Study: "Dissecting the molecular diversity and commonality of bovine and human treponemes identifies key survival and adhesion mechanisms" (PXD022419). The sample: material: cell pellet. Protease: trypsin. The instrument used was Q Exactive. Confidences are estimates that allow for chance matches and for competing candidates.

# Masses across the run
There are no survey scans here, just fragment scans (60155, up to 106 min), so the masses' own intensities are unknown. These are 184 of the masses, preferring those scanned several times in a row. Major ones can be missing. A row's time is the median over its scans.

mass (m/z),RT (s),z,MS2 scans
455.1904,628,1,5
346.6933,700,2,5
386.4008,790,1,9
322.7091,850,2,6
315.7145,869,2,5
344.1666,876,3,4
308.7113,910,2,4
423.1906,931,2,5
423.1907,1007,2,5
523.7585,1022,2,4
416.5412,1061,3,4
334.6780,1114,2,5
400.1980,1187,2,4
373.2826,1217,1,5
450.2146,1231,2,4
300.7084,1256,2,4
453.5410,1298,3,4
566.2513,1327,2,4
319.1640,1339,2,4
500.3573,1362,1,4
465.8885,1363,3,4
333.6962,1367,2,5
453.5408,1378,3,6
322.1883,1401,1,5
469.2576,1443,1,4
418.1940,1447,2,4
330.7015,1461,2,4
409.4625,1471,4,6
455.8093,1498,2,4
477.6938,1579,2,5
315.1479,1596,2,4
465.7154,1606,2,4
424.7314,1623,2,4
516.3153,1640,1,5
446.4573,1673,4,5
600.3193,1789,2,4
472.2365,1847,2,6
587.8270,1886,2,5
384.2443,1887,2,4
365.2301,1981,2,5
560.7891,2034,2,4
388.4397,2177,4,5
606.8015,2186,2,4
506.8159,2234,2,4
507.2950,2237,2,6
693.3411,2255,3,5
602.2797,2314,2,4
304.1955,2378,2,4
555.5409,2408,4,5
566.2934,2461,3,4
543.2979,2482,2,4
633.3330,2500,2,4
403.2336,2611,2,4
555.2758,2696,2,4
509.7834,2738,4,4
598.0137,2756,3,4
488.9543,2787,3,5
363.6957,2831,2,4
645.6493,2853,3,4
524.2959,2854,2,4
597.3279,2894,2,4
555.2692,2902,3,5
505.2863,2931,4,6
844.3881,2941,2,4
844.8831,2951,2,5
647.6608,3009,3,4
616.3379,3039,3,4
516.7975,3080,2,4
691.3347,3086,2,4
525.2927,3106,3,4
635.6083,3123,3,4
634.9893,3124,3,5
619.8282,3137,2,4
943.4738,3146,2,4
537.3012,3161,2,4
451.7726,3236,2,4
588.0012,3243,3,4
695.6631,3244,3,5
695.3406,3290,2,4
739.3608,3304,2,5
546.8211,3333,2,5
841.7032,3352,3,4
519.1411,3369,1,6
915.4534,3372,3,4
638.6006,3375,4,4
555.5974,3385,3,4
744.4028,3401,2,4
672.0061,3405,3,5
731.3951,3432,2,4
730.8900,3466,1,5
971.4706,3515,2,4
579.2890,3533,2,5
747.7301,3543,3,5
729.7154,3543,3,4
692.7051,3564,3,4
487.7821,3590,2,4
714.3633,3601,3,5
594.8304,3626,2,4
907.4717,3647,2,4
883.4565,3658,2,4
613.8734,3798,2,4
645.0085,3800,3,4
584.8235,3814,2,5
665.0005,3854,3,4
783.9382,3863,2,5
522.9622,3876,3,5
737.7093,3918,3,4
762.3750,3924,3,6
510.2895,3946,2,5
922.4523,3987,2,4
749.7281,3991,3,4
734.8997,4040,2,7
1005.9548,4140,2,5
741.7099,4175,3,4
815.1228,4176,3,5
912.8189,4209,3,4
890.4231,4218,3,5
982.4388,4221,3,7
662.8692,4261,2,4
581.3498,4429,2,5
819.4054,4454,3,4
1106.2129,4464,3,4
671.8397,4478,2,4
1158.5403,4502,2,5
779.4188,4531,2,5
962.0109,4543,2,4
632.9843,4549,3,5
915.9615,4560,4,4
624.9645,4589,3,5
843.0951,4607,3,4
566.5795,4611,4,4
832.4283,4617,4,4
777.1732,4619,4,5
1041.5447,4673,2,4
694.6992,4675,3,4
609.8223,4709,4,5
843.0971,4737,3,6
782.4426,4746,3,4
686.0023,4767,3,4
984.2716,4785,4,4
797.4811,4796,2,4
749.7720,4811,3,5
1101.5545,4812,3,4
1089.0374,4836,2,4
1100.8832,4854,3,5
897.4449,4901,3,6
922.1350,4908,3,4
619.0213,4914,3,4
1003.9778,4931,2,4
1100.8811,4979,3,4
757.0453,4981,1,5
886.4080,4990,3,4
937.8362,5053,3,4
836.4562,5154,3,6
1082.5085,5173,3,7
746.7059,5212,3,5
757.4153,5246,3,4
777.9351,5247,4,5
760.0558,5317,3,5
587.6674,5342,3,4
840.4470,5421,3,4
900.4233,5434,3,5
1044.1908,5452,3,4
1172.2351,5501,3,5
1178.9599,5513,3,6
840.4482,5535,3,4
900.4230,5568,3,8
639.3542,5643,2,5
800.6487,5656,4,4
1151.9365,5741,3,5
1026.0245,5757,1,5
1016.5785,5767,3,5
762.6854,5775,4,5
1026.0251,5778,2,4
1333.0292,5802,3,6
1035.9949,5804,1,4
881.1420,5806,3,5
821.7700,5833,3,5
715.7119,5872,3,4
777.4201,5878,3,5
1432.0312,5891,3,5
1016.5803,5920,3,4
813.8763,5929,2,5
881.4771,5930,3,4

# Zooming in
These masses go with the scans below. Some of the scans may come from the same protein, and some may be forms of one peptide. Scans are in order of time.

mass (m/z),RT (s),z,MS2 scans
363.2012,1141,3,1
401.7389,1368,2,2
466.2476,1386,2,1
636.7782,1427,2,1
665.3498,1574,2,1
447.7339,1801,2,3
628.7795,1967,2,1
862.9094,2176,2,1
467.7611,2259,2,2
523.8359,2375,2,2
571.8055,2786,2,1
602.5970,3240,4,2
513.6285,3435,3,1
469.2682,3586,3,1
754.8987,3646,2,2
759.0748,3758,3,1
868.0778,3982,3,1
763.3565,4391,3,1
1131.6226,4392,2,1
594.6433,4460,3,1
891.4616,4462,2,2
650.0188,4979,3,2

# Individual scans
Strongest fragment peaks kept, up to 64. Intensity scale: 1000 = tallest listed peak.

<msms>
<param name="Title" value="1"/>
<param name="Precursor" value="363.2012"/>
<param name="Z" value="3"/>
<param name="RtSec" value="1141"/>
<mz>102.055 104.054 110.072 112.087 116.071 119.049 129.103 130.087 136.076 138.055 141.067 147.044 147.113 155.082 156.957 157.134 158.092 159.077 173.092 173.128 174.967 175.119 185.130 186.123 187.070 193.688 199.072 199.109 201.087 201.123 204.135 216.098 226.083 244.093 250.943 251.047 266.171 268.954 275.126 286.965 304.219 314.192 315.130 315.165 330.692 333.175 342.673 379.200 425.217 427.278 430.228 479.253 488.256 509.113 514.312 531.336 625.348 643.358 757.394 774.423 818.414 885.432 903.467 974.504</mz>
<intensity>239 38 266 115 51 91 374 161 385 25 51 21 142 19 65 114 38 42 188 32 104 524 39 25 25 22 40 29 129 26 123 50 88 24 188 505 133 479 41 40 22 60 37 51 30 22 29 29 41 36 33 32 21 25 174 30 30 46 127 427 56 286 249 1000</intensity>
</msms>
Shortlist:
1) IAENESLRR [confident, 99%]
Fragment matches: y1 = 175.119 | y4 = 531.336 | y4^2 = 266.171 | y5^2 = 330.692 | y6 = 774.423 | y7 = 903.467 | y8 = 974.504 | b2 = 185.130 | y1-NH3 = 158.092 | y2-NH3 = 314.192 | y3-NH3 = 427.278 | y4-NH3 = 514.312 | y5-NH3 = 643.358 | y6-NH3 = 757.394 | y6-NH3^2 = 379.200 | a2 = 157.134 | AEN internal = 315.130 | imm E = 102.055 | imm R-NH3 = 112.087

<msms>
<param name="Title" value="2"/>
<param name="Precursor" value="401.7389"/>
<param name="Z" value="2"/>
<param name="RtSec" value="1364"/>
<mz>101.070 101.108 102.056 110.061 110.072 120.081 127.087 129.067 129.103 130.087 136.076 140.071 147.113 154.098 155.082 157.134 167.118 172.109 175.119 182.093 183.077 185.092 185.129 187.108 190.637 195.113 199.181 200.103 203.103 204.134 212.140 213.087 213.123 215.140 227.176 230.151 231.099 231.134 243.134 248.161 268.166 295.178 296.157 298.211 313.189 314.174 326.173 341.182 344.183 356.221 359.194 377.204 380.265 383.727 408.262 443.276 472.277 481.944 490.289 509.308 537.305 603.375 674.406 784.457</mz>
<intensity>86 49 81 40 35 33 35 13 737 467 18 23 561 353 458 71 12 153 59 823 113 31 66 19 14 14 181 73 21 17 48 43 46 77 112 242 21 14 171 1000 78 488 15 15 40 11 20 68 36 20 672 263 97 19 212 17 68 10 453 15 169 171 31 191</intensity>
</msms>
Shortlist:
1) QAIIETK [confident, 99%]
Fragment matches: y1 = 147.113 | y2 = 248.161 | y3 = 377.204 | y4 = 490.289 | y5 = 603.375 | y6 = 674.406 | b2 = 200.103 | b3 = 313.189 | y1-H2O = 129.103 | y1-NH3 = 130.087 | y2-H2O = 230.151 | y2-NH3 = 231.134 | y3-H2O = 359.194 | y4-H2O = 472.277 | b2-H2O = 182.093 | b2-NH3 = 183.077 | b3-H2O = 295.178 | b4-H2O = 408.262 | b5-H2O = 537.305 | a1 = 101.070 | a2 = 172.109 | AI-CO internal = 157.134 | AI internal = 185.129 | II-CO internal = 199.181 | ET-CO internal = 203.103 | ET-H2O internal = 213.087 | IE-CO internal = 215.140 | II internal = 227.176 | ET internal = 231.099 | IE internal = 243.134 | AII internal = 298.211 | IET-H2O internal = 326.173 | IET internal = 344.183 | IIE internal = 356.221 | imm K = 101.108 | imm E = 102.056

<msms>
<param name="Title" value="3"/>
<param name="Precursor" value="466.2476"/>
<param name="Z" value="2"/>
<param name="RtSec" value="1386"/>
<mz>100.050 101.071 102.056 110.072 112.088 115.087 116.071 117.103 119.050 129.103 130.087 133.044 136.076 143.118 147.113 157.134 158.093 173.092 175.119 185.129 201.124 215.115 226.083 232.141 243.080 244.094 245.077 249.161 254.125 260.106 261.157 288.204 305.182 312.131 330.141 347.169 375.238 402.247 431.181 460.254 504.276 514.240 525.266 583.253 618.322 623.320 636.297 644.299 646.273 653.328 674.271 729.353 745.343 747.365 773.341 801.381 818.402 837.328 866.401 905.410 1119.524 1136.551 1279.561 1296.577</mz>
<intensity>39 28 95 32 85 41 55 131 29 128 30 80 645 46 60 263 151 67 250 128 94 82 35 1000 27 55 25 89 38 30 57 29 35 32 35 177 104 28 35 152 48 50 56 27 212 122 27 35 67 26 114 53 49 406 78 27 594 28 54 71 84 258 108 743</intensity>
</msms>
Against scan 1, this peptide measures about 156.10 Da lighter. Shared peaks include scan 1's b2 and y1. Moved by the same mass: that scan's y4 to 375.238 (y3 here), y6 to 618.322 (y5 here), y7 to 747.365 (y6 here), y8 to 818.402 (y7 here).
Shortlist:
1) IAENESLR [confident, 99%]
Fragment matches: y1 = 175.119 | y2 = 288.204 | y3 = 375.238 | y4 = 504.276 | y5 = 618.322 | y6 = 747.365 | y7 = 818.402 | b2 = 185.129 | y1-NH3 = 158.093 | y6-H2O = 729.353 | y7-NH3 = 801.381 | a2 = 157.134 | imm E = 102.056 | imm R-NH3 = 112.088

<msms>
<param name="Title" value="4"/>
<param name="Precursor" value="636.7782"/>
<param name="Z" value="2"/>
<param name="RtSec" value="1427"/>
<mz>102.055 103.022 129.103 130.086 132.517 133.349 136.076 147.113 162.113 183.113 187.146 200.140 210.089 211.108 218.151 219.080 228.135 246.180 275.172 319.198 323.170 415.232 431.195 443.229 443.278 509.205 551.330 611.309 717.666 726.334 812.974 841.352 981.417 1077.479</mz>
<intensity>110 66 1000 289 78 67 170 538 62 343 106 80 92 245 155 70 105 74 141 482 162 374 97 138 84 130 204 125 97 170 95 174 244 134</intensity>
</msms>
Shortlist:
1) LNGM[+15.9949]DDYETAK [confident, 99%]
Fragment matches: y1 = 147.113 | y2 = 218.151 | y3 = 319.198 | y5 = 611.309 | y6 = 726.334 | y7 = 841.352 | b2 = 228.135 | y1-H2O = 129.103 | y1-NH3 = 130.086 | y9-CH4SO = 981.417 | b2-NH3 = 211.108 | a2 = 200.140 | imm E = 102.055 | imm Y = 136.076

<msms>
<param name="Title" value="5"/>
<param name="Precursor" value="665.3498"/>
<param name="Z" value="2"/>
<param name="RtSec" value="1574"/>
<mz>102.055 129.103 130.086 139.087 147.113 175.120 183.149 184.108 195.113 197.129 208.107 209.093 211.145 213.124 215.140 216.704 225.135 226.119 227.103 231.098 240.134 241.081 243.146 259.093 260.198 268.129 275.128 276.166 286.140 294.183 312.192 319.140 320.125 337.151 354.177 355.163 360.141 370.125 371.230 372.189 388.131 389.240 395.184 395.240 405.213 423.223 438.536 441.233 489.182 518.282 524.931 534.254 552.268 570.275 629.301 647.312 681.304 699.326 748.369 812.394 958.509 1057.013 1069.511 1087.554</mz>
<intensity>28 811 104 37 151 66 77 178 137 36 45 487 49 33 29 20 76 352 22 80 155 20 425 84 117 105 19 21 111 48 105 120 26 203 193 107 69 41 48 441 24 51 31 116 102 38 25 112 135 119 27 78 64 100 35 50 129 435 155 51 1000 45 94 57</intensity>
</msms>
Shortlist:
1) NKEPLTEEEIK [confident, 99%]
Fragment matches: y1 = 147.113 | y2 = 260.198 | y3 = 389.240 | y4 = 518.282 | y6 = 748.369 | y8 = 958.509 | y9 = 1087.554 | b2 = 243.146 | b3 = 372.189 | y1-H2O = 129.103 | y1-NH3 = 130.086 | y3-H2O = 371.230 | b2-H2O = 225.135 | b2-NH3 = 226.119 | b3-H2O = 354.177 | b3-NH3 = 355.163 | PL-CO internal = 183.149 | LT-H2O internal = 197.129 | EP-H2O internal = 209.093 | PL internal = 211.145 | LT internal = 215.140 | EP internal = 227.103 | TE internal = 231.098 | EE-H2O internal = 241.081 | EE internal = 259.093 | PLT-H2O internal = 294.183 | PLT internal = 312.192 | TEE internal = 360.141 | EPLT internal = 441.233 | TEEE internal = 489.182 | PLTEE internal = 570.275 | PLTEEE internal = 699.326 | imm E = 102.055

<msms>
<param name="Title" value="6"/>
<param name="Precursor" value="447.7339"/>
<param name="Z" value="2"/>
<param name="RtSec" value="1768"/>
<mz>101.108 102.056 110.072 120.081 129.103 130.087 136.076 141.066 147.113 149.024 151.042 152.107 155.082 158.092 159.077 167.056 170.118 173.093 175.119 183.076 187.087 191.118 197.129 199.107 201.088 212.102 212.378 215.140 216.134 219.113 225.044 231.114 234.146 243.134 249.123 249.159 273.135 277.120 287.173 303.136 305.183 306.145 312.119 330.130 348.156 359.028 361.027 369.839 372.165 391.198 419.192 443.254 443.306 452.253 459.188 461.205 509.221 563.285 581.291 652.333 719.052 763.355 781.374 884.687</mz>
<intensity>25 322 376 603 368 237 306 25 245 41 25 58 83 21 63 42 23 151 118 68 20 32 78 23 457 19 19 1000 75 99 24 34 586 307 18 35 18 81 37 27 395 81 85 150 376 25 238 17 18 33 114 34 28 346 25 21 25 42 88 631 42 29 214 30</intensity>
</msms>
Shortlist:
1) LEAEFASK [confident, 99%]
Fragment matches: y1 = 147.113 | y2 = 234.146 | y3 = 305.183 | y4 = 452.253 | y5 = 581.291 | y6 = 652.333 | y7 = 781.374 | b2 = 243.134 | y1-H2O = 129.103 | y1-NH3 = 130.087 | y2-H2O = 216.134 | y3-H2O = 287.173 | y5-H2O = 563.285 | a2 = 215.140 | AS-H2O internal = 141.066 | AS internal = 159.077 | EA-CO internal = 173.093 | EA-H2O internal = 183.076 | FA-CO internal = 191.118 | EA internal = 201.088 | FA internal = 219.113 | EF-CO internal = 249.123 | EF internal = 277.120 | FAS internal = 306.145 | EAE-H2O internal = 312.119 | EAE internal = 330.130 | AEF internal = 348.156 | AEFA internal = 419.192 | imm K = 101.108 | imm E = 102.056 | imm F = 120.081

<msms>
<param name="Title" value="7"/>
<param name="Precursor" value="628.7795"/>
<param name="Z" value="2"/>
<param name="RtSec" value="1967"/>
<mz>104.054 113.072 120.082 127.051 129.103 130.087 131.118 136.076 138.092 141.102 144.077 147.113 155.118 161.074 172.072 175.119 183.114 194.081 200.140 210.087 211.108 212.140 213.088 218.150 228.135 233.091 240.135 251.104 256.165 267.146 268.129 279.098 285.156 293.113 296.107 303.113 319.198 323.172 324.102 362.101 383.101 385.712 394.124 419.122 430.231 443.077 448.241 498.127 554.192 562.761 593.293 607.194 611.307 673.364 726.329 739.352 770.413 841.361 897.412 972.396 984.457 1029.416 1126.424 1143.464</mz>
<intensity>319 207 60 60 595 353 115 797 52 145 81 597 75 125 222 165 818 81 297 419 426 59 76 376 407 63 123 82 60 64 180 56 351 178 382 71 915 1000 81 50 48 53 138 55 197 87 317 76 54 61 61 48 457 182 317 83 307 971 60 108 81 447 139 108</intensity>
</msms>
Compared with scan 4, this peptide measures about 16.00 Da lighter. Recurring here: scan 4's b2, y1, y2, y3, y5, y6 and y7.
Shortlist:
1) LNGMDDYETAK [confident, 99%]
Fragment matches: y1 = 147.113 | y2 = 218.150 | y3 = 319.198 | y4 = 448.241 | y5 = 611.307 | y6 = 726.329 | y7 = 841.361 | y8 = 972.396 | y9 = 1029.416 | y10 = 1143.464 | b2 = 228.135 | b3 = 285.156 | y1-H2O = 129.103 | y1-NH3 = 130.087 | y4-H2O = 430.231 | y5-H2O = 593.293 | b2-NH3 = 211.108 | b3-H2O = 267.146 | b3-NH3 = 268.129 | a2 = 200.140 | NG-CO internal = 144.077 | NG internal = 172.072 | DY-CO internal = 251.104 | DY internal = 279.098 | YE internal = 293.113 | NGM internal = 303.113 | MDD internal = 362.101 | DDY internal = 394.124 | GMDD internal = 419.122 | imm M = 104.054 | imm Y = 136.076

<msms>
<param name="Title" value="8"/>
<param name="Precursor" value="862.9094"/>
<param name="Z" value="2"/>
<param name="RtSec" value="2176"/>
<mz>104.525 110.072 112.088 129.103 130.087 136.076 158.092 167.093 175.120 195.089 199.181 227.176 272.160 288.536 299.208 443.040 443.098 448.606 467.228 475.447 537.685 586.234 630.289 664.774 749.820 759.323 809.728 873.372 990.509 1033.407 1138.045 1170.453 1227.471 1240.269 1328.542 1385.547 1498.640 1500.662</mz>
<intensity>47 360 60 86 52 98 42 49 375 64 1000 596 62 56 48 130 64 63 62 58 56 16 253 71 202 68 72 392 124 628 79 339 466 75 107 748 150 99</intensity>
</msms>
Shortlist:
1) IIIGTGHC[+57.0215]NEYYER [confident, 99%]
Fragment matches: y1 = 175.120 | y3 = 467.228 | y4 = 630.289 | y5 = 759.323 | y6 = 873.372 | y7 = 1033.407 | y8 = 1170.453 | y9 = 1227.471 | y10 = 1328.542 | y10^2 = 664.774 | y11 = 1385.547 | y12 = 1498.640 | y12^2 = 749.820 | b2 = 227.176 | y1-NH3 = 158.092 | a2 = 199.181 | GH-CO internal = 167.093 | GH internal = 195.089 | IGT internal = 272.160 | imm H = 110.072 | imm R-NH3 = 112.088 | imm Y = 136.076

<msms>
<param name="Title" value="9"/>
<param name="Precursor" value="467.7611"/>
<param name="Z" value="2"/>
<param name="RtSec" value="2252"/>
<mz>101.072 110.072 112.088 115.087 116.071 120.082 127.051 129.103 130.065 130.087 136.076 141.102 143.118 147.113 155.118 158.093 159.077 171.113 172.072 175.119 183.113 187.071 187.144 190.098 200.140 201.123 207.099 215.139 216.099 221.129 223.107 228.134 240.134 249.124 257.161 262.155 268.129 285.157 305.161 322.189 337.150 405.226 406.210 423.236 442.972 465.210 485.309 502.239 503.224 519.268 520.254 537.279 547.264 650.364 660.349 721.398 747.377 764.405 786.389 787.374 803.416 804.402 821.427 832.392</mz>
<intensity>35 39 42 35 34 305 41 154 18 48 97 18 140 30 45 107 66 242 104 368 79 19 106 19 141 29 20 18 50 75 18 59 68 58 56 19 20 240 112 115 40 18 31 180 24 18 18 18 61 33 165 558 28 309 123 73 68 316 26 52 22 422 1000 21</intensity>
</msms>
Shortlist:
1) LGNLNTFR [confident, 99%]
Fragment matches: y1 = 175.119 | y2 = 322.189 | y3 = 423.236 | y4 = 537.279 | y5 = 650.364 | y6 = 764.405 | y7 = 821.427 | b2 = 171.113 | b3 = 285.157 | y1-NH3 = 158.093 | y2-NH3 = 305.161 | y3-H2O = 405.226 | y3-NH3 = 406.210 | y4-H2O = 519.268 | y4-NH3 = 520.254 | y6-NH3 = 747.377 | y7-H2O = 803.416 | y7-NH3 = 804.402 | b3-NH3 = 268.129 | a2 = 143.118 | a3 = 257.161 | GN internal = 172.072 | NL-CO internal = 200.140 | NT internal = 216.099 | TF-CO internal = 221.129 | NL internal = 228.134 | TF internal = 249.124 | imm R-NH3 = 112.088 | imm F = 120.082

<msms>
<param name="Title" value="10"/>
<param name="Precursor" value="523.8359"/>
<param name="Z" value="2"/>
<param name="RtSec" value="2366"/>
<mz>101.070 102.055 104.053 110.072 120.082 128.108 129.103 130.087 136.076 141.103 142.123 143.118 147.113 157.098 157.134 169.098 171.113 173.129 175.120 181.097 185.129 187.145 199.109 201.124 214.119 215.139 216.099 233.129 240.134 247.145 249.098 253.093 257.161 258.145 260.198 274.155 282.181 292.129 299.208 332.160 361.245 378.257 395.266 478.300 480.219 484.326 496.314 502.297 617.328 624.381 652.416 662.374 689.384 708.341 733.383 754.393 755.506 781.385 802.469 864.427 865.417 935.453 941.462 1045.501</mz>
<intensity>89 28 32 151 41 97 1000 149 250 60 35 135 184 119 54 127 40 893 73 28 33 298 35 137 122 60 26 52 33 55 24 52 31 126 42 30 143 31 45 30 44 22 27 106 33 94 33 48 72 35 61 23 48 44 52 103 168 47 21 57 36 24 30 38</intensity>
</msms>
Shortlist:
1) KYPAIITIK [fairly confident, 90%]
Fragment matches: y1 = 147.113 | y2 = 260.198 | y3 = 361.245 | y7 = 755.506 | y7^2 = 378.257 | y1-H2O = 129.103 | y1-NH3 = 130.087 | b2-H2O = 274.155 | imm Y = 136.076

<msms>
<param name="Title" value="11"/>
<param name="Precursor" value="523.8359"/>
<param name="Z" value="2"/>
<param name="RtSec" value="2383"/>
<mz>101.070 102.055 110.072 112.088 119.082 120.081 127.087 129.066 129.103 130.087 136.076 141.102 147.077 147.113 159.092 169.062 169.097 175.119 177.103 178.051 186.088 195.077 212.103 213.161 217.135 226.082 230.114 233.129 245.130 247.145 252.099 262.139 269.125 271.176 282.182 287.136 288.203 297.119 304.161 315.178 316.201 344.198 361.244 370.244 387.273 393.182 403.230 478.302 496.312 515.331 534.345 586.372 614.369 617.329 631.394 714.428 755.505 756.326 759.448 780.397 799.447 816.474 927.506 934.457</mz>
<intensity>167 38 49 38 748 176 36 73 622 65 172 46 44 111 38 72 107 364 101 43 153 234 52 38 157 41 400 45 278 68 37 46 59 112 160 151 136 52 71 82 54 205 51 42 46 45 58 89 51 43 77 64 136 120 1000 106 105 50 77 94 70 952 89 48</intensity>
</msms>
The same precursor as scan 10 and at about the same time. Recurring here: scan 10's y1, y3 and y7.
Shortlist:
1) KYPAIITIK [fairly confident, 90%]
Fragment matches: y1 = 147.113 | y3 = 361.244 | y7 = 755.505 | y1-H2O = 129.103 | y1-NH3 = 130.087 | imm Y = 136.076
Another precursor seems to contribute: TQGQPFVLR [z=2] - y1 = 175.119 | b2 = 230.114 | b3 = 287.136 | y2 = 288.203 | y3 = 387.273 | y5 = 631.394 | y6 = 759.448 | y7 = 816.474

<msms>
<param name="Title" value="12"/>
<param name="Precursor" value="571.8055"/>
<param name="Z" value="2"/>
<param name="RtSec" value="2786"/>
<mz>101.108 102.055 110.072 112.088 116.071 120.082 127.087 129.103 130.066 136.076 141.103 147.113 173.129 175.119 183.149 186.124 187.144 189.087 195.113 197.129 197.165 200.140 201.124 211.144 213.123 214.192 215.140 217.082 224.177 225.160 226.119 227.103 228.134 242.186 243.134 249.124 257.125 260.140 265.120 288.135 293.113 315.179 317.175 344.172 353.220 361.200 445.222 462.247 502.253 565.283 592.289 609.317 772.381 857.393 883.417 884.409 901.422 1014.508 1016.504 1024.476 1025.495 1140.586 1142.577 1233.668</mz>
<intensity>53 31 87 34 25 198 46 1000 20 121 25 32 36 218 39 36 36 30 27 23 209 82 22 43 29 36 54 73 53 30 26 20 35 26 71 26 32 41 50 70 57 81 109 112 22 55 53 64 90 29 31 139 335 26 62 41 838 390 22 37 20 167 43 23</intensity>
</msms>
Shortlist:
1) KIEYFTWR [confident, 99%]
Fragment matches: y1 = 175.119 | y2 = 361.200 | y3 = 462.247 | y4 = 609.317 | y5 = 772.381 | y6 = 901.422 | y7 = 1014.508 | b2 = 242.186 | y2-NH3 = 344.172 | y3-NH3 = 445.222 | y4-NH3 = 592.289 | y6-H2O = 883.417 | b2-H2O = 224.177 | b2-NH3 = 225.160 | b3-H2O = 353.220 | a1 = 101.108 | a2 = 214.192 | IE-CO internal = 215.140 | IE internal = 243.134 | FT internal = 249.124 | TW-CO internal = 260.140 | EY-CO internal = 265.120 | TW internal = 288.135 | EY internal = 293.113 | imm E = 102.055 | imm R-NH3 = 112.088 | imm F = 120.082 | imm Y = 136.076

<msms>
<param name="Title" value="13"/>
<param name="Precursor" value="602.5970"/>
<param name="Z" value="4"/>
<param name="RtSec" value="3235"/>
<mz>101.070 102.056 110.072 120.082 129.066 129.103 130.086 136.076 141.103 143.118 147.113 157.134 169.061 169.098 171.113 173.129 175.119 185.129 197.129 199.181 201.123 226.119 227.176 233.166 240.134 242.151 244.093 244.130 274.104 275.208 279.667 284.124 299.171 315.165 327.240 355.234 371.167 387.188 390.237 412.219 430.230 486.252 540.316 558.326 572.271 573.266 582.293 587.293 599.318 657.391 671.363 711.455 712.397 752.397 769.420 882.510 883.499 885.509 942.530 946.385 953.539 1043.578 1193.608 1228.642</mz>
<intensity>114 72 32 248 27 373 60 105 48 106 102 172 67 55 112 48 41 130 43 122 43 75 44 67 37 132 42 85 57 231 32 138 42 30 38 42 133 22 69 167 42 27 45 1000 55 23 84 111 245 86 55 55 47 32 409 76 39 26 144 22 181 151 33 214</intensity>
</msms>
Shortlist:
1) KQVNEIGIAIIGQTGDLVPADKK [confident, 99%]
Fragment matches: y1 = 147.113 | y2 = 275.208 | y3 = 390.237 | y5 = 558.326 | y5^2 = 279.667 | y6 = 657.391 | y8 = 885.509 | y9 = 942.530 | y10 = 1043.578 | y12 = 1228.642 | y13^2 = 671.363 | b5 = 599.318 | b6 = 712.397 | b7 = 769.420 | b8 = 882.510 | b9 = 953.539 | y1-H2O = 129.103 | y1-NH3 = 130.086 | y5-H2O = 540.316 | b2-NH3 = 240.134 | b5-NH3 = 582.293 | b7-NH3 = 752.397 | PA-CO internal = 141.103 | IG-CO internal = 143.118 | IA-CO internal = 157.134 | PA internal = 169.098 | IG internal = 171.113 | IA internal = 185.129 | VP internal = 197.129 | II-CO internal = 199.181 | II internal = 227.176 | GIA internal = 242.151 | NE internal = 244.093 | DK internal = 244.130 | TGD internal = 274.104 | PAD internal = 284.124 | IGQ internal = 299.171 | ADK internal = 315.165 | IGIA internal = 355.234 | TGDL internal = 387.188 | PADK internal = 412.219 | imm Q = 101.070 | imm E = 102.056

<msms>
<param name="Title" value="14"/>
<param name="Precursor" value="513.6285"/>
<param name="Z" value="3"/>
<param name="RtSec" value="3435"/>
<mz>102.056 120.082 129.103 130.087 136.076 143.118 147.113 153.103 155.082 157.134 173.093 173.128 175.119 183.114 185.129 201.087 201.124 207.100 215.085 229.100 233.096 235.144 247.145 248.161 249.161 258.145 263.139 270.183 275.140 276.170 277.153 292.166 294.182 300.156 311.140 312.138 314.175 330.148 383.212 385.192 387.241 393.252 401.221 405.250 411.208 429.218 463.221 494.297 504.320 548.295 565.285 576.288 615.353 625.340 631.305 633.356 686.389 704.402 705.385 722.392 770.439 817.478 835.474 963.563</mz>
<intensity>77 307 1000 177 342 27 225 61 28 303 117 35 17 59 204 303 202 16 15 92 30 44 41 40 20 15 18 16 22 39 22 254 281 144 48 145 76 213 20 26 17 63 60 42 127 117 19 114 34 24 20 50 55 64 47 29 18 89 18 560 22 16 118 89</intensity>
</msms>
Shortlist:
1) IAEVYKIPMTVFK [confident, 99%]
Fragment matches: y1 = 147.113 | y2 = 294.182 | y3 = 393.252 | y4 = 494.297 | y5 = 625.340 | y6 = 722.392 | y7 = 835.474 | y8 = 963.563 | b2 = 185.129 | b3 = 314.175 | b6 = 704.402 | b7 = 817.478 | y1-H2O = 129.103 | y1-NH3 = 130.087 | y2-H2O = 276.170 | y2-NH3 = 277.153 | b6-H2O = 686.389 | a2 = 157.134 | AE-CO internal = 173.093 | TV-CO internal = 173.128 | TV-H2O internal = 183.114 | AE internal = 201.087 | TV internal = 201.124 | MT-H2O internal = 215.085 | PM internal = 229.100 | MT internal = 233.096 | VY-CO internal = 235.144 | VF internal = 247.145 | VY internal = 263.139 | YK internal = 292.166 | AEV internal = 300.156 | PMT-H2O internal = 312.138 | PMT internal = 330.148 | YKI internal = 405.250 | PMTV internal = 429.218 | AEVY internal = 463.221 | VYKI internal = 504.320 | PMTVF internal = 576.288 | imm E = 102.056 | imm F = 120.082 | imm Y = 136.076

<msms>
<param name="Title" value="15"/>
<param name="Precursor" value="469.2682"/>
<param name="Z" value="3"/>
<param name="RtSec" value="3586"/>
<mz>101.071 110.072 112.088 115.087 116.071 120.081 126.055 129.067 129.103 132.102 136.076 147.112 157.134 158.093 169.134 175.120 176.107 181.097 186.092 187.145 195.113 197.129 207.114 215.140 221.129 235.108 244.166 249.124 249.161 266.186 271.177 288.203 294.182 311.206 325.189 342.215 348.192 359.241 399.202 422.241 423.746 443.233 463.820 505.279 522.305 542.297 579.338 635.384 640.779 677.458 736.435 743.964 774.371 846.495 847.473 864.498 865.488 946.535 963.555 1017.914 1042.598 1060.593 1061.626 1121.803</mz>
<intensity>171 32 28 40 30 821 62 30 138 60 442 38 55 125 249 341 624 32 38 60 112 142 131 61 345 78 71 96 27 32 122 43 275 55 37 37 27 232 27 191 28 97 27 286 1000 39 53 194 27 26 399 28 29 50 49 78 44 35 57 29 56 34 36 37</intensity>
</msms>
Shortlist:
1) FTPPVQTLYALR [confident, 99%]
Fragment matches: y1 = 175.120 | y2 = 288.203 | y3 = 359.241 | y4 = 522.305 | y5 = 635.384 | y6 = 736.435 | y7 = 864.498 | y8 = 963.555 | y10^2 = 579.338 | b2 = 249.124 | b4 = 443.233 | b5 = 542.297 | y1-NH3 = 158.093 | y2-NH3 = 271.177 | y3-NH3 = 342.215 | y4-NH3 = 505.279 | y7-H2O = 846.495 | y7-NH3 = 847.473 | y7-H2O^2 = 423.746 | y8-NH3 = 946.535 | y9-H2O = 1042.598 | a2 = 221.129 | PV-CO internal = 169.134 | TL-CO internal = 187.145 | PP internal = 195.113 | PV internal = 197.129 | YA-CO internal = 207.114 | TL internal = 215.140 | YA internal = 235.108 | PPV internal = 294.182 | PVQ internal = 325.189 | LYA internal = 348.192 | PPVQ internal = 422.241 | imm Q = 101.071 | imm R-NH3 = 112.088 | imm F = 120.081 | imm Y = 136.076

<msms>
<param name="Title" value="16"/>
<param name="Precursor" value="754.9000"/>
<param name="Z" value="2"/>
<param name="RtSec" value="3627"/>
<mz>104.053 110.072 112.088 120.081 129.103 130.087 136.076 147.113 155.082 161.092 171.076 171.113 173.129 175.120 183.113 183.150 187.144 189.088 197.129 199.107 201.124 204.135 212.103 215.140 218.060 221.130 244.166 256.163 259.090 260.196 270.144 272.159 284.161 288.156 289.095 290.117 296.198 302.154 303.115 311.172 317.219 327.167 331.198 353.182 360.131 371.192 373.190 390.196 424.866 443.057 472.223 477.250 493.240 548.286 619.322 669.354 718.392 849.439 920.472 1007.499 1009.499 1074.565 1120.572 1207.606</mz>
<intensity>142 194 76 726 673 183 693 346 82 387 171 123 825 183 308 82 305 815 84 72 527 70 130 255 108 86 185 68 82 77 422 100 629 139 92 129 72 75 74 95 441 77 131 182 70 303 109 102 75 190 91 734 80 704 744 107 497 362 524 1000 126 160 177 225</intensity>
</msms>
Shortlist:
1) TSISLSAMVAAC[+57.0215]GLK [confident, 99%]
Fragment matches: y1 = 147.113 | y2 = 260.196 | y3 = 317.219 | y4 = 477.250 | y5 = 548.286 | y6 = 619.322 | y7 = 718.392 | y8 = 849.439 | y9 = 920.472 | y10 = 1007.499 | y11 = 1120.572 | y12 = 1207.606 | b2 = 189.088 | y1-H2O = 129.103 | y1-NH3 = 130.087 | b2-H2O = 171.076 | b3-H2O = 284.161 | b4-H2O = 371.192 | a2 = 161.092 | VA internal = 171.113 | SI-CO internal = 173.129 | SI-H2O internal = 183.113 | SI internal = 201.124 | C[+57.0215]G internal = 218.060 | SIS-H2O internal = 270.144 | LSA internal = 272.159 | SIS internal = 288.156 | AC[+57.0215]G internal = 289.095 | SAM internal = 290.117 | AMV internal = 302.154 | AAC[+57.0215] internal = 303.115 | AAC[+57.0215]G internal = 360.131 | AMVA internal = 373.190 | imm M = 104.053

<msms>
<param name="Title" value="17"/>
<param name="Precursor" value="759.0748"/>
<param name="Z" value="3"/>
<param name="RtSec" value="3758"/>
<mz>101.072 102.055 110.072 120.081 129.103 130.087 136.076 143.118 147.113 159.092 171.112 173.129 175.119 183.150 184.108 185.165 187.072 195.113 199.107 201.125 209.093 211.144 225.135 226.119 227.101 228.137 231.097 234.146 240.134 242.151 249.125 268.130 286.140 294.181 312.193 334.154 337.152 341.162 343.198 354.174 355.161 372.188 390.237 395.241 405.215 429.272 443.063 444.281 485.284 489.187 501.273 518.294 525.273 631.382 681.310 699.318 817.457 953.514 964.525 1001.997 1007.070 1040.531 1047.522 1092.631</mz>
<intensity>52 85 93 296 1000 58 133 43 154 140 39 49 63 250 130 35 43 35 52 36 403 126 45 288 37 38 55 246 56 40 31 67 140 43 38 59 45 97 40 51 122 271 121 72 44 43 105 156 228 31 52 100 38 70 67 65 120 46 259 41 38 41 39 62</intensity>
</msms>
Shortlist:
1) NKEPLTEEEIKFWIQGVSK [confident, 99%]
Fragment matches: y1 = 147.113 | y2 = 234.146 | y4 = 390.237 | y5 = 518.294 | y6 = 631.382 | y7 = 817.457 | y8 = 964.525 | y9 = 1092.631 | b3 = 372.188 | y1-H2O = 129.103 | y1-NH3 = 130.087 | y5-NH3 = 501.273 | b2-H2O = 225.135 | b2-NH3 = 226.119 | b3-H2O = 354.174 | b3-NH3 = 355.161 | PLT-H2O internal = 294.181 | PLT internal = 312.193 | TEEE internal = 489.187 | PLTEEE internal = 699.318 | imm Q = 101.072 | imm E = 102.055 | imm F = 120.081 | imm W = 159.092

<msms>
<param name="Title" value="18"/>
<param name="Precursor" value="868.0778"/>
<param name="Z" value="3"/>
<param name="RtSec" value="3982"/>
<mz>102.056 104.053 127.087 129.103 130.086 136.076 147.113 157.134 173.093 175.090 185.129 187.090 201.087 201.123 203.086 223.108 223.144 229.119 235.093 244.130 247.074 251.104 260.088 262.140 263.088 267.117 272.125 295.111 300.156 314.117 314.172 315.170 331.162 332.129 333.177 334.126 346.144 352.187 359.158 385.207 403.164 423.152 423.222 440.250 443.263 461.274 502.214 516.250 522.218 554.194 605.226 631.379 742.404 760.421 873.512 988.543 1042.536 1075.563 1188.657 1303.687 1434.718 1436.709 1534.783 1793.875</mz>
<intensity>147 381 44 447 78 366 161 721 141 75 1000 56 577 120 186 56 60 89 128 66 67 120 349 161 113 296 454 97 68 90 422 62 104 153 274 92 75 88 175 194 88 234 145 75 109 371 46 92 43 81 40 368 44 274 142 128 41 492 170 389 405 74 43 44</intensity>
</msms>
Shortlist:
1) LAEAMMYSGDVMDLSDIEGIKADK [confident, 99%]
Fragment matches: y1 = 147.113 | y2 = 262.140 | y3 = 333.177 | y4 = 461.274 | y6 = 631.379 | y7 = 760.421 | y8 = 873.512 | y9 = 988.543 | y10 = 1075.563 | y11 = 1188.657 | y12 = 1303.687 | y13 = 1434.718 | b2 = 185.129 | b3 = 314.172 | b4 = 385.207 | b5 = 516.250 | y1-H2O = 129.103 | y1-NH3 = 130.086 | y2-H2O = 244.130 | y3-H2O = 315.170 | y4-H2O = 443.263 | y7-H2O = 742.404 | a2 = 157.134 | AE-CO internal = 173.093 | AM-CO internal = 175.090 | AE internal = 201.087 | LS internal = 201.123 | AM internal = 203.086 | YS-CO internal = 223.108 | DL internal = 229.119 | MM-CO internal = 235.093 | MD internal = 247.074 | YS internal = 251.104 | SGD internal = 260.088 | MM internal = 263.088 | MY-CO internal = 267.117 | AEA internal = 272.125 | MY internal = 295.111 | IEG internal = 300.156 | EAM-H2O internal = 314.117 | EAM internal = 332.129 | AMM internal = 334.126 | DVM internal = 346.144 | SGDV internal = 359.158 | AEAM internal = 403.164 | YSGD internal = 423.152 | imm E = 102.056 | imm M = 104.053 | imm Y = 136.076

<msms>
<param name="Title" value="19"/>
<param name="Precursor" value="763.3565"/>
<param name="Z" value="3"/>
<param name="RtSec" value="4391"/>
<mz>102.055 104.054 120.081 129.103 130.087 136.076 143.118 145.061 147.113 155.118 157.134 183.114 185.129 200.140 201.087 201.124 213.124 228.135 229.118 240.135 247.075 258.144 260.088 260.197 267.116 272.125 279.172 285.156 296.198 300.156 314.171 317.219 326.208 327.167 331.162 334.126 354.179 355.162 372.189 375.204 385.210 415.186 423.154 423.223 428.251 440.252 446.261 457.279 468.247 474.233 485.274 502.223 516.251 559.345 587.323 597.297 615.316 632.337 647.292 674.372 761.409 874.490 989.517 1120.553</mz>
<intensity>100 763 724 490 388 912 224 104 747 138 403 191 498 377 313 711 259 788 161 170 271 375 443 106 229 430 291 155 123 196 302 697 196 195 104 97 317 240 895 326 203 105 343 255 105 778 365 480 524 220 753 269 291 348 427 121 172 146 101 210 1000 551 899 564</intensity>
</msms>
Relative to scan 18, this peptide measures about 314.16 Da lighter. Shared peaks include that scan's b2, b3, b4, b5 and y1. Shifted by that mass: scan 18's y6 to 317.219 (y3 here), y7 to 446.261 (y4 here), y8 to 559.345 (y5 here), y9 to 674.372 (y6 here), y10 to 761.409 (y7 here).
Shortlist:
1) LAEAMMYSGDVMDLSDIEGIK [confident, 99%]
Fragment matches: y1 = 147.113 | y2 = 260.197 | y3 = 317.219 | y4 = 446.261 | y5 = 559.345 | y6 = 674.372 | y7 = 761.409 | y8 = 874.490 | y9 = 989.517 | y10 = 1120.553 | b2 = 185.129 | b3 = 314.171 | b4 = 385.210 | b5 = 516.251 | b6 = 647.292 | y1-H2O = 129.103 | y1-NH3 = 130.087 | y4-H2O = 428.251 | a2 = 157.134 | SGD internal = 260.088 | AEA internal = 272.125 | IEG internal = 300.156 | AMM internal = 334.126 | DIEG internal = 415.186 | YSGD internal = 423.154 | imm E = 102.055 | imm M = 104.054 | imm Y = 136.076

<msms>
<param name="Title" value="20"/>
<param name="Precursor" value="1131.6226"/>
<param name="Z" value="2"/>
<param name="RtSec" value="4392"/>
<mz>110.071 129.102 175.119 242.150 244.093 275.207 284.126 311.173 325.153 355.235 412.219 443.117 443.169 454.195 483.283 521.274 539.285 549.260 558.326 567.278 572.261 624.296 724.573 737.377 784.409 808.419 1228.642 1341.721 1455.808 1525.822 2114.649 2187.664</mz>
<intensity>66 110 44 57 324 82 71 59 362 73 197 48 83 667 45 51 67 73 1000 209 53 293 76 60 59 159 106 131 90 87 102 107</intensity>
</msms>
Relative to scan 13, this peptide measures about 145.13 Da lighter. Recurring here: scan 13's y2, y5 and y12. Moved by the same mass: that scan's b5 to 454.195 (b4 here), b6 to 567.278 (b5 here), b7 to 624.296 (b6 here), b8 to 737.377 (b7 here), b9 to 808.419 (b8 here).
Shortlist:
1) [-17.0265]-QVNEIGIAIIGQTGDLVPADKK [fairly confident, 90%]
Fragment matches: y2 = 275.207 | y5 = 558.326 | y12 = 1228.642 | y13 = 1341.721 | b3 = 325.153 | b4 = 454.195 | b5 = 567.278 | b6 = 624.296 | b7 = 737.377 | b8 = 808.419 | y1-H2O = 129.102 | b5-H2O = 549.260 | a5 = 539.285 | GIA internal = 242.150 | NE internal = 244.093 | PAD internal = 284.126 | IGIA internal = 355.235 | PADK internal = 412.219

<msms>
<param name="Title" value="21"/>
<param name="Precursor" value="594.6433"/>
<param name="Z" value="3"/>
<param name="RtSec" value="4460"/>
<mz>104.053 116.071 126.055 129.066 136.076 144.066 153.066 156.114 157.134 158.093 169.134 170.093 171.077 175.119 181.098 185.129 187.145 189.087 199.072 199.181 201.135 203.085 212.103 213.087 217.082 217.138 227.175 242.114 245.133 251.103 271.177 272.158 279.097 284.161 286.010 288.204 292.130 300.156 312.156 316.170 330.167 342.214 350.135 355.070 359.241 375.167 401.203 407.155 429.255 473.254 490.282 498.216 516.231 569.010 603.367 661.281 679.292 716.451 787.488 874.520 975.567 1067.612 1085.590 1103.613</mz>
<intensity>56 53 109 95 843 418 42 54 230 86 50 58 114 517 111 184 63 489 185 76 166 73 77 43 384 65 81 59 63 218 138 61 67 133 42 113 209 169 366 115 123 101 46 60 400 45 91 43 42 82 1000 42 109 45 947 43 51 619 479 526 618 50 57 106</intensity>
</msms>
Shortlist:
1) DTIADYQTSALLMAIR [confident, 99%]
Fragment matches: y1 = 175.119 | y2 = 288.204 | y3 = 359.241 | y4 = 490.282 | y5 = 603.367 | y6 = 716.451 | y7 = 787.488 | y8 = 874.520 | y9 = 975.567 | b2 = 217.082 | b3 = 330.167 | b4 = 401.203 | b5 = 516.231 | b6 = 679.292 | y1-NH3 = 158.093 | y2-NH3 = 271.177 | y3-NH3 = 342.214 | y4-NH3 = 473.254 | y8-NH3^2 = 429.255 | b2-H2O = 199.072 | b3-H2O = 312.156 | b5-H2O = 498.216 | b6-H2O = 661.281 | a2 = 189.087 | IA-CO internal = 157.134 | IA internal = 185.129 | LL-CO internal = 199.181 | MA internal = 203.085 | LM-CO internal = 217.138 | LL internal = 227.175 | LM internal = 245.133 | DY-CO internal = 251.103 | DY internal = 279.097 | YQ internal = 292.130 | IAD internal = 300.156 | LMA internal = 316.170 | ADY internal = 350.135 | DYQ internal = 407.155 | imm M = 104.053 | imm Y = 136.076

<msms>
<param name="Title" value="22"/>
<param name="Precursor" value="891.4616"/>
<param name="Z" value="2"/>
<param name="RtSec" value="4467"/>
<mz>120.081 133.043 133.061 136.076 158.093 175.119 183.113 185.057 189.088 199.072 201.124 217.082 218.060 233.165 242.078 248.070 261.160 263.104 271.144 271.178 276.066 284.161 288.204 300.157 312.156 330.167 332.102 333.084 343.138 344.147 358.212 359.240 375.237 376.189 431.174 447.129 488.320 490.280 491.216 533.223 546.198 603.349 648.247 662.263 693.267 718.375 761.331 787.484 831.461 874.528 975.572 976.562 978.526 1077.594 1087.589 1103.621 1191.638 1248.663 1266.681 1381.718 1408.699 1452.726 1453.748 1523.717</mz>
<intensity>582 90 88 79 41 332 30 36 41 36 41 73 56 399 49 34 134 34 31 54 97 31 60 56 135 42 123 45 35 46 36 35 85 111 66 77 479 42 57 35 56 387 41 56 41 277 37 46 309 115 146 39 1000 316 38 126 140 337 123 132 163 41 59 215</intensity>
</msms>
The same neutral mass as scan 21, in a different charge state and at about the same time. Recurring here: that scan's b3, y1, y2, y3, y4, y7, y8 and y9.
Shortlist:
1) DTIADYQTSALLMAIR [confident, 99%]
Fragment matches: y1 = 175.119 | y2 = 288.204 | y3 = 359.240 | y4 = 490.280 | y7 = 787.484 | y8 = 874.528 | y9 = 975.572 | y10 = 1103.621 | y11 = 1266.681 | y12 = 1381.718 | y13 = 1452.726 | b2 = 217.082 | b3 = 330.167 | y1-NH3 = 158.093 | y2-NH3 = 271.178 | y11-H2O = 1248.663 | y13-NH3^2 = 718.375 | b2-H2O = 199.072 | b3-H2O = 312.156 | a2 = 189.088 | IAD internal = 300.157 | imm Y = 136.076
Another precursor seems to contribute: LFDC[+57.0215]GNVFIDDLSLR [z=2] - b2 = 261.160 | y3 = 375.237 | b3 = 376.189 | y4 = 488.320 | y5 = 603.349 | y7 = 831.461 | y8 = 978.526 | y9 = 1077.594 | y10 = 1191.638 | y13 = 1523.717

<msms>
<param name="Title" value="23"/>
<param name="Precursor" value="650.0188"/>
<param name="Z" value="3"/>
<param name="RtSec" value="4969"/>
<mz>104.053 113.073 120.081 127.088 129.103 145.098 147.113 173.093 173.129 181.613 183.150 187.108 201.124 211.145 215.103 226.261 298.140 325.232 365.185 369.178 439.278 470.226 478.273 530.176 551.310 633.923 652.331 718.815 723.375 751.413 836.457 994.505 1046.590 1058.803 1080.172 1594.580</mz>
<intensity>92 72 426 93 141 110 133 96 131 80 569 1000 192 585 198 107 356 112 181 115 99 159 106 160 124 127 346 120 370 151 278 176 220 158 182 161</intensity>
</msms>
Shortlist:
1) DVTATVDSIPLIASSIMSK [fairly confident, 90%]
Fragment matches: y1 = 147.113 | y3 = 365.185 | y4 = 478.273 | y6 = 652.331 | y7 = 723.375 | y8 = 836.457 | y10 = 1046.590 | b2 = 215.103 | y1-H2O = 129.103 | b3-H2O = 298.140 | b4-H2O = 369.178 | b5-H2O = 470.226 | a2 = 187.108 | TA-CO internal = 145.098 | TA internal = 173.093 | VT-CO internal = 173.129 | IP-CO internal = 183.150 | VT internal = 201.124 | IP internal = 211.145 | imm M = 104.053

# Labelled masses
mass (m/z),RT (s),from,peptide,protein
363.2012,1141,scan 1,IAENESLRR,2-aminoethylphosphonate--pyruvate transaminase (A0A0B7GPP9)
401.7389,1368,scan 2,QAIIETK,2-aminoethylphosphonate--pyruvate transaminase (A0A0B7GPP9)
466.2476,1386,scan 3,IAENESLR,2-aminoethylphosphonate--pyruvate transaminase (A0A0B7GPP9)
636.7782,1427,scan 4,LNGM[+15.9949]DDYETAK,thymidine phosphorylase (A0AAE6IV10)
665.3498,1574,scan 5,NKEPLTEEEIK,thymidine phosphorylase (A0AAE6IV10)
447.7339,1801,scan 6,LEAEFASK,2-aminoethylphosphonate--pyruvate transaminase (A0A0B7GPP9)
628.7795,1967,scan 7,LNGMDDYETAK,thymidine phosphorylase (A0AAE6IV10)
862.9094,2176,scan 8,IIIGTGHC[+57.0215]NEYYER,2-aminoethylphosphonate--pyruvate transaminase (A0A0B7GPP9)
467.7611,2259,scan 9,LGNLNTFR,2-aminoethylphosphonate--pyruvate transaminase (A0A0B7GPP9)
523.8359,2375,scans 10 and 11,KYPAIITIK,2-aminoethylphosphonate--pyruvate transaminase (A0A0B7GPP9)
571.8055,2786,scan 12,KIEYFTWR,2-aminoethylphosphonate--pyruvate transaminase (A0A0B7GPP9)
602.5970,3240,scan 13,KQVNEIGIAIIGQTGDLVPADKK,thymidine phosphorylase (A0AAE6IV10)
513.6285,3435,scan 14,IAEVYKIPMTVFK,2-aminoethylphosphonate--pyruvate transaminase (A0A0B7GPP9)
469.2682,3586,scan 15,FTPPVQTLYALR,2-aminoethylphosphonate--pyruvate transaminase (A0A0B7GPP9)
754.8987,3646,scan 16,TSISLSAMVAAC[+57.0215]GLK,thymidine phosphorylase (A0AAE6IV10)
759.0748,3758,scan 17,NKEPLTEEEIKFWIQGVSK,thymidine phosphorylase (A0AAE6IV10)
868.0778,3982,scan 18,LAEAMMYSGDVMDLSDIEGIKADK,thymidine phosphorylase (A0AAE6IV10)
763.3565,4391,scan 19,LAEAMMYSGDVMDLSDIEGIK,thymidine phosphorylase (A0AAE6IV10)
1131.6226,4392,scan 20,[-17.0265]-QVNEIGIAIIGQTGDLVPADKK,thymidine phosphorylase (A0AAE6IV10)
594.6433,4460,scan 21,DTIADYQTSALLMAIR,thymidine phosphorylase (A0AAE6IV10)
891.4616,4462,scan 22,DTIADYQTSALLMAIR,thymidine phosphorylase (A0AAE6IV10)
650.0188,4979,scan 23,DVTATVDSIPLIASSIMSK,thymidine phosphorylase (A0AAE6IV10)

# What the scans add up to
- Scans 1, 2, 3, 6, 8, 9, 10, 11, 12, 14 and 15: 10 peptides of 2-aminoethylphosphonate--pyruvate transaminase (FUT82_08635, A0A0B7GPP9, Treponema phagedenis). These scans cover residues 51-64, 68-76, 212-219, 238-246, 347-359, 371-378, 489-507 and 579-586 of its 614 residues.
- Scans 4, 5, 7, 13, 16, 17, 18, 19, 20, 21, 22 and 23: 10 peptides of thymidine phosphorylase (FUT82_12420, A0AAE6IV10, Treponema phagedenis). These scans cover residues 12-81, 91-105, 141-163 and 169-187 of its 433 residues.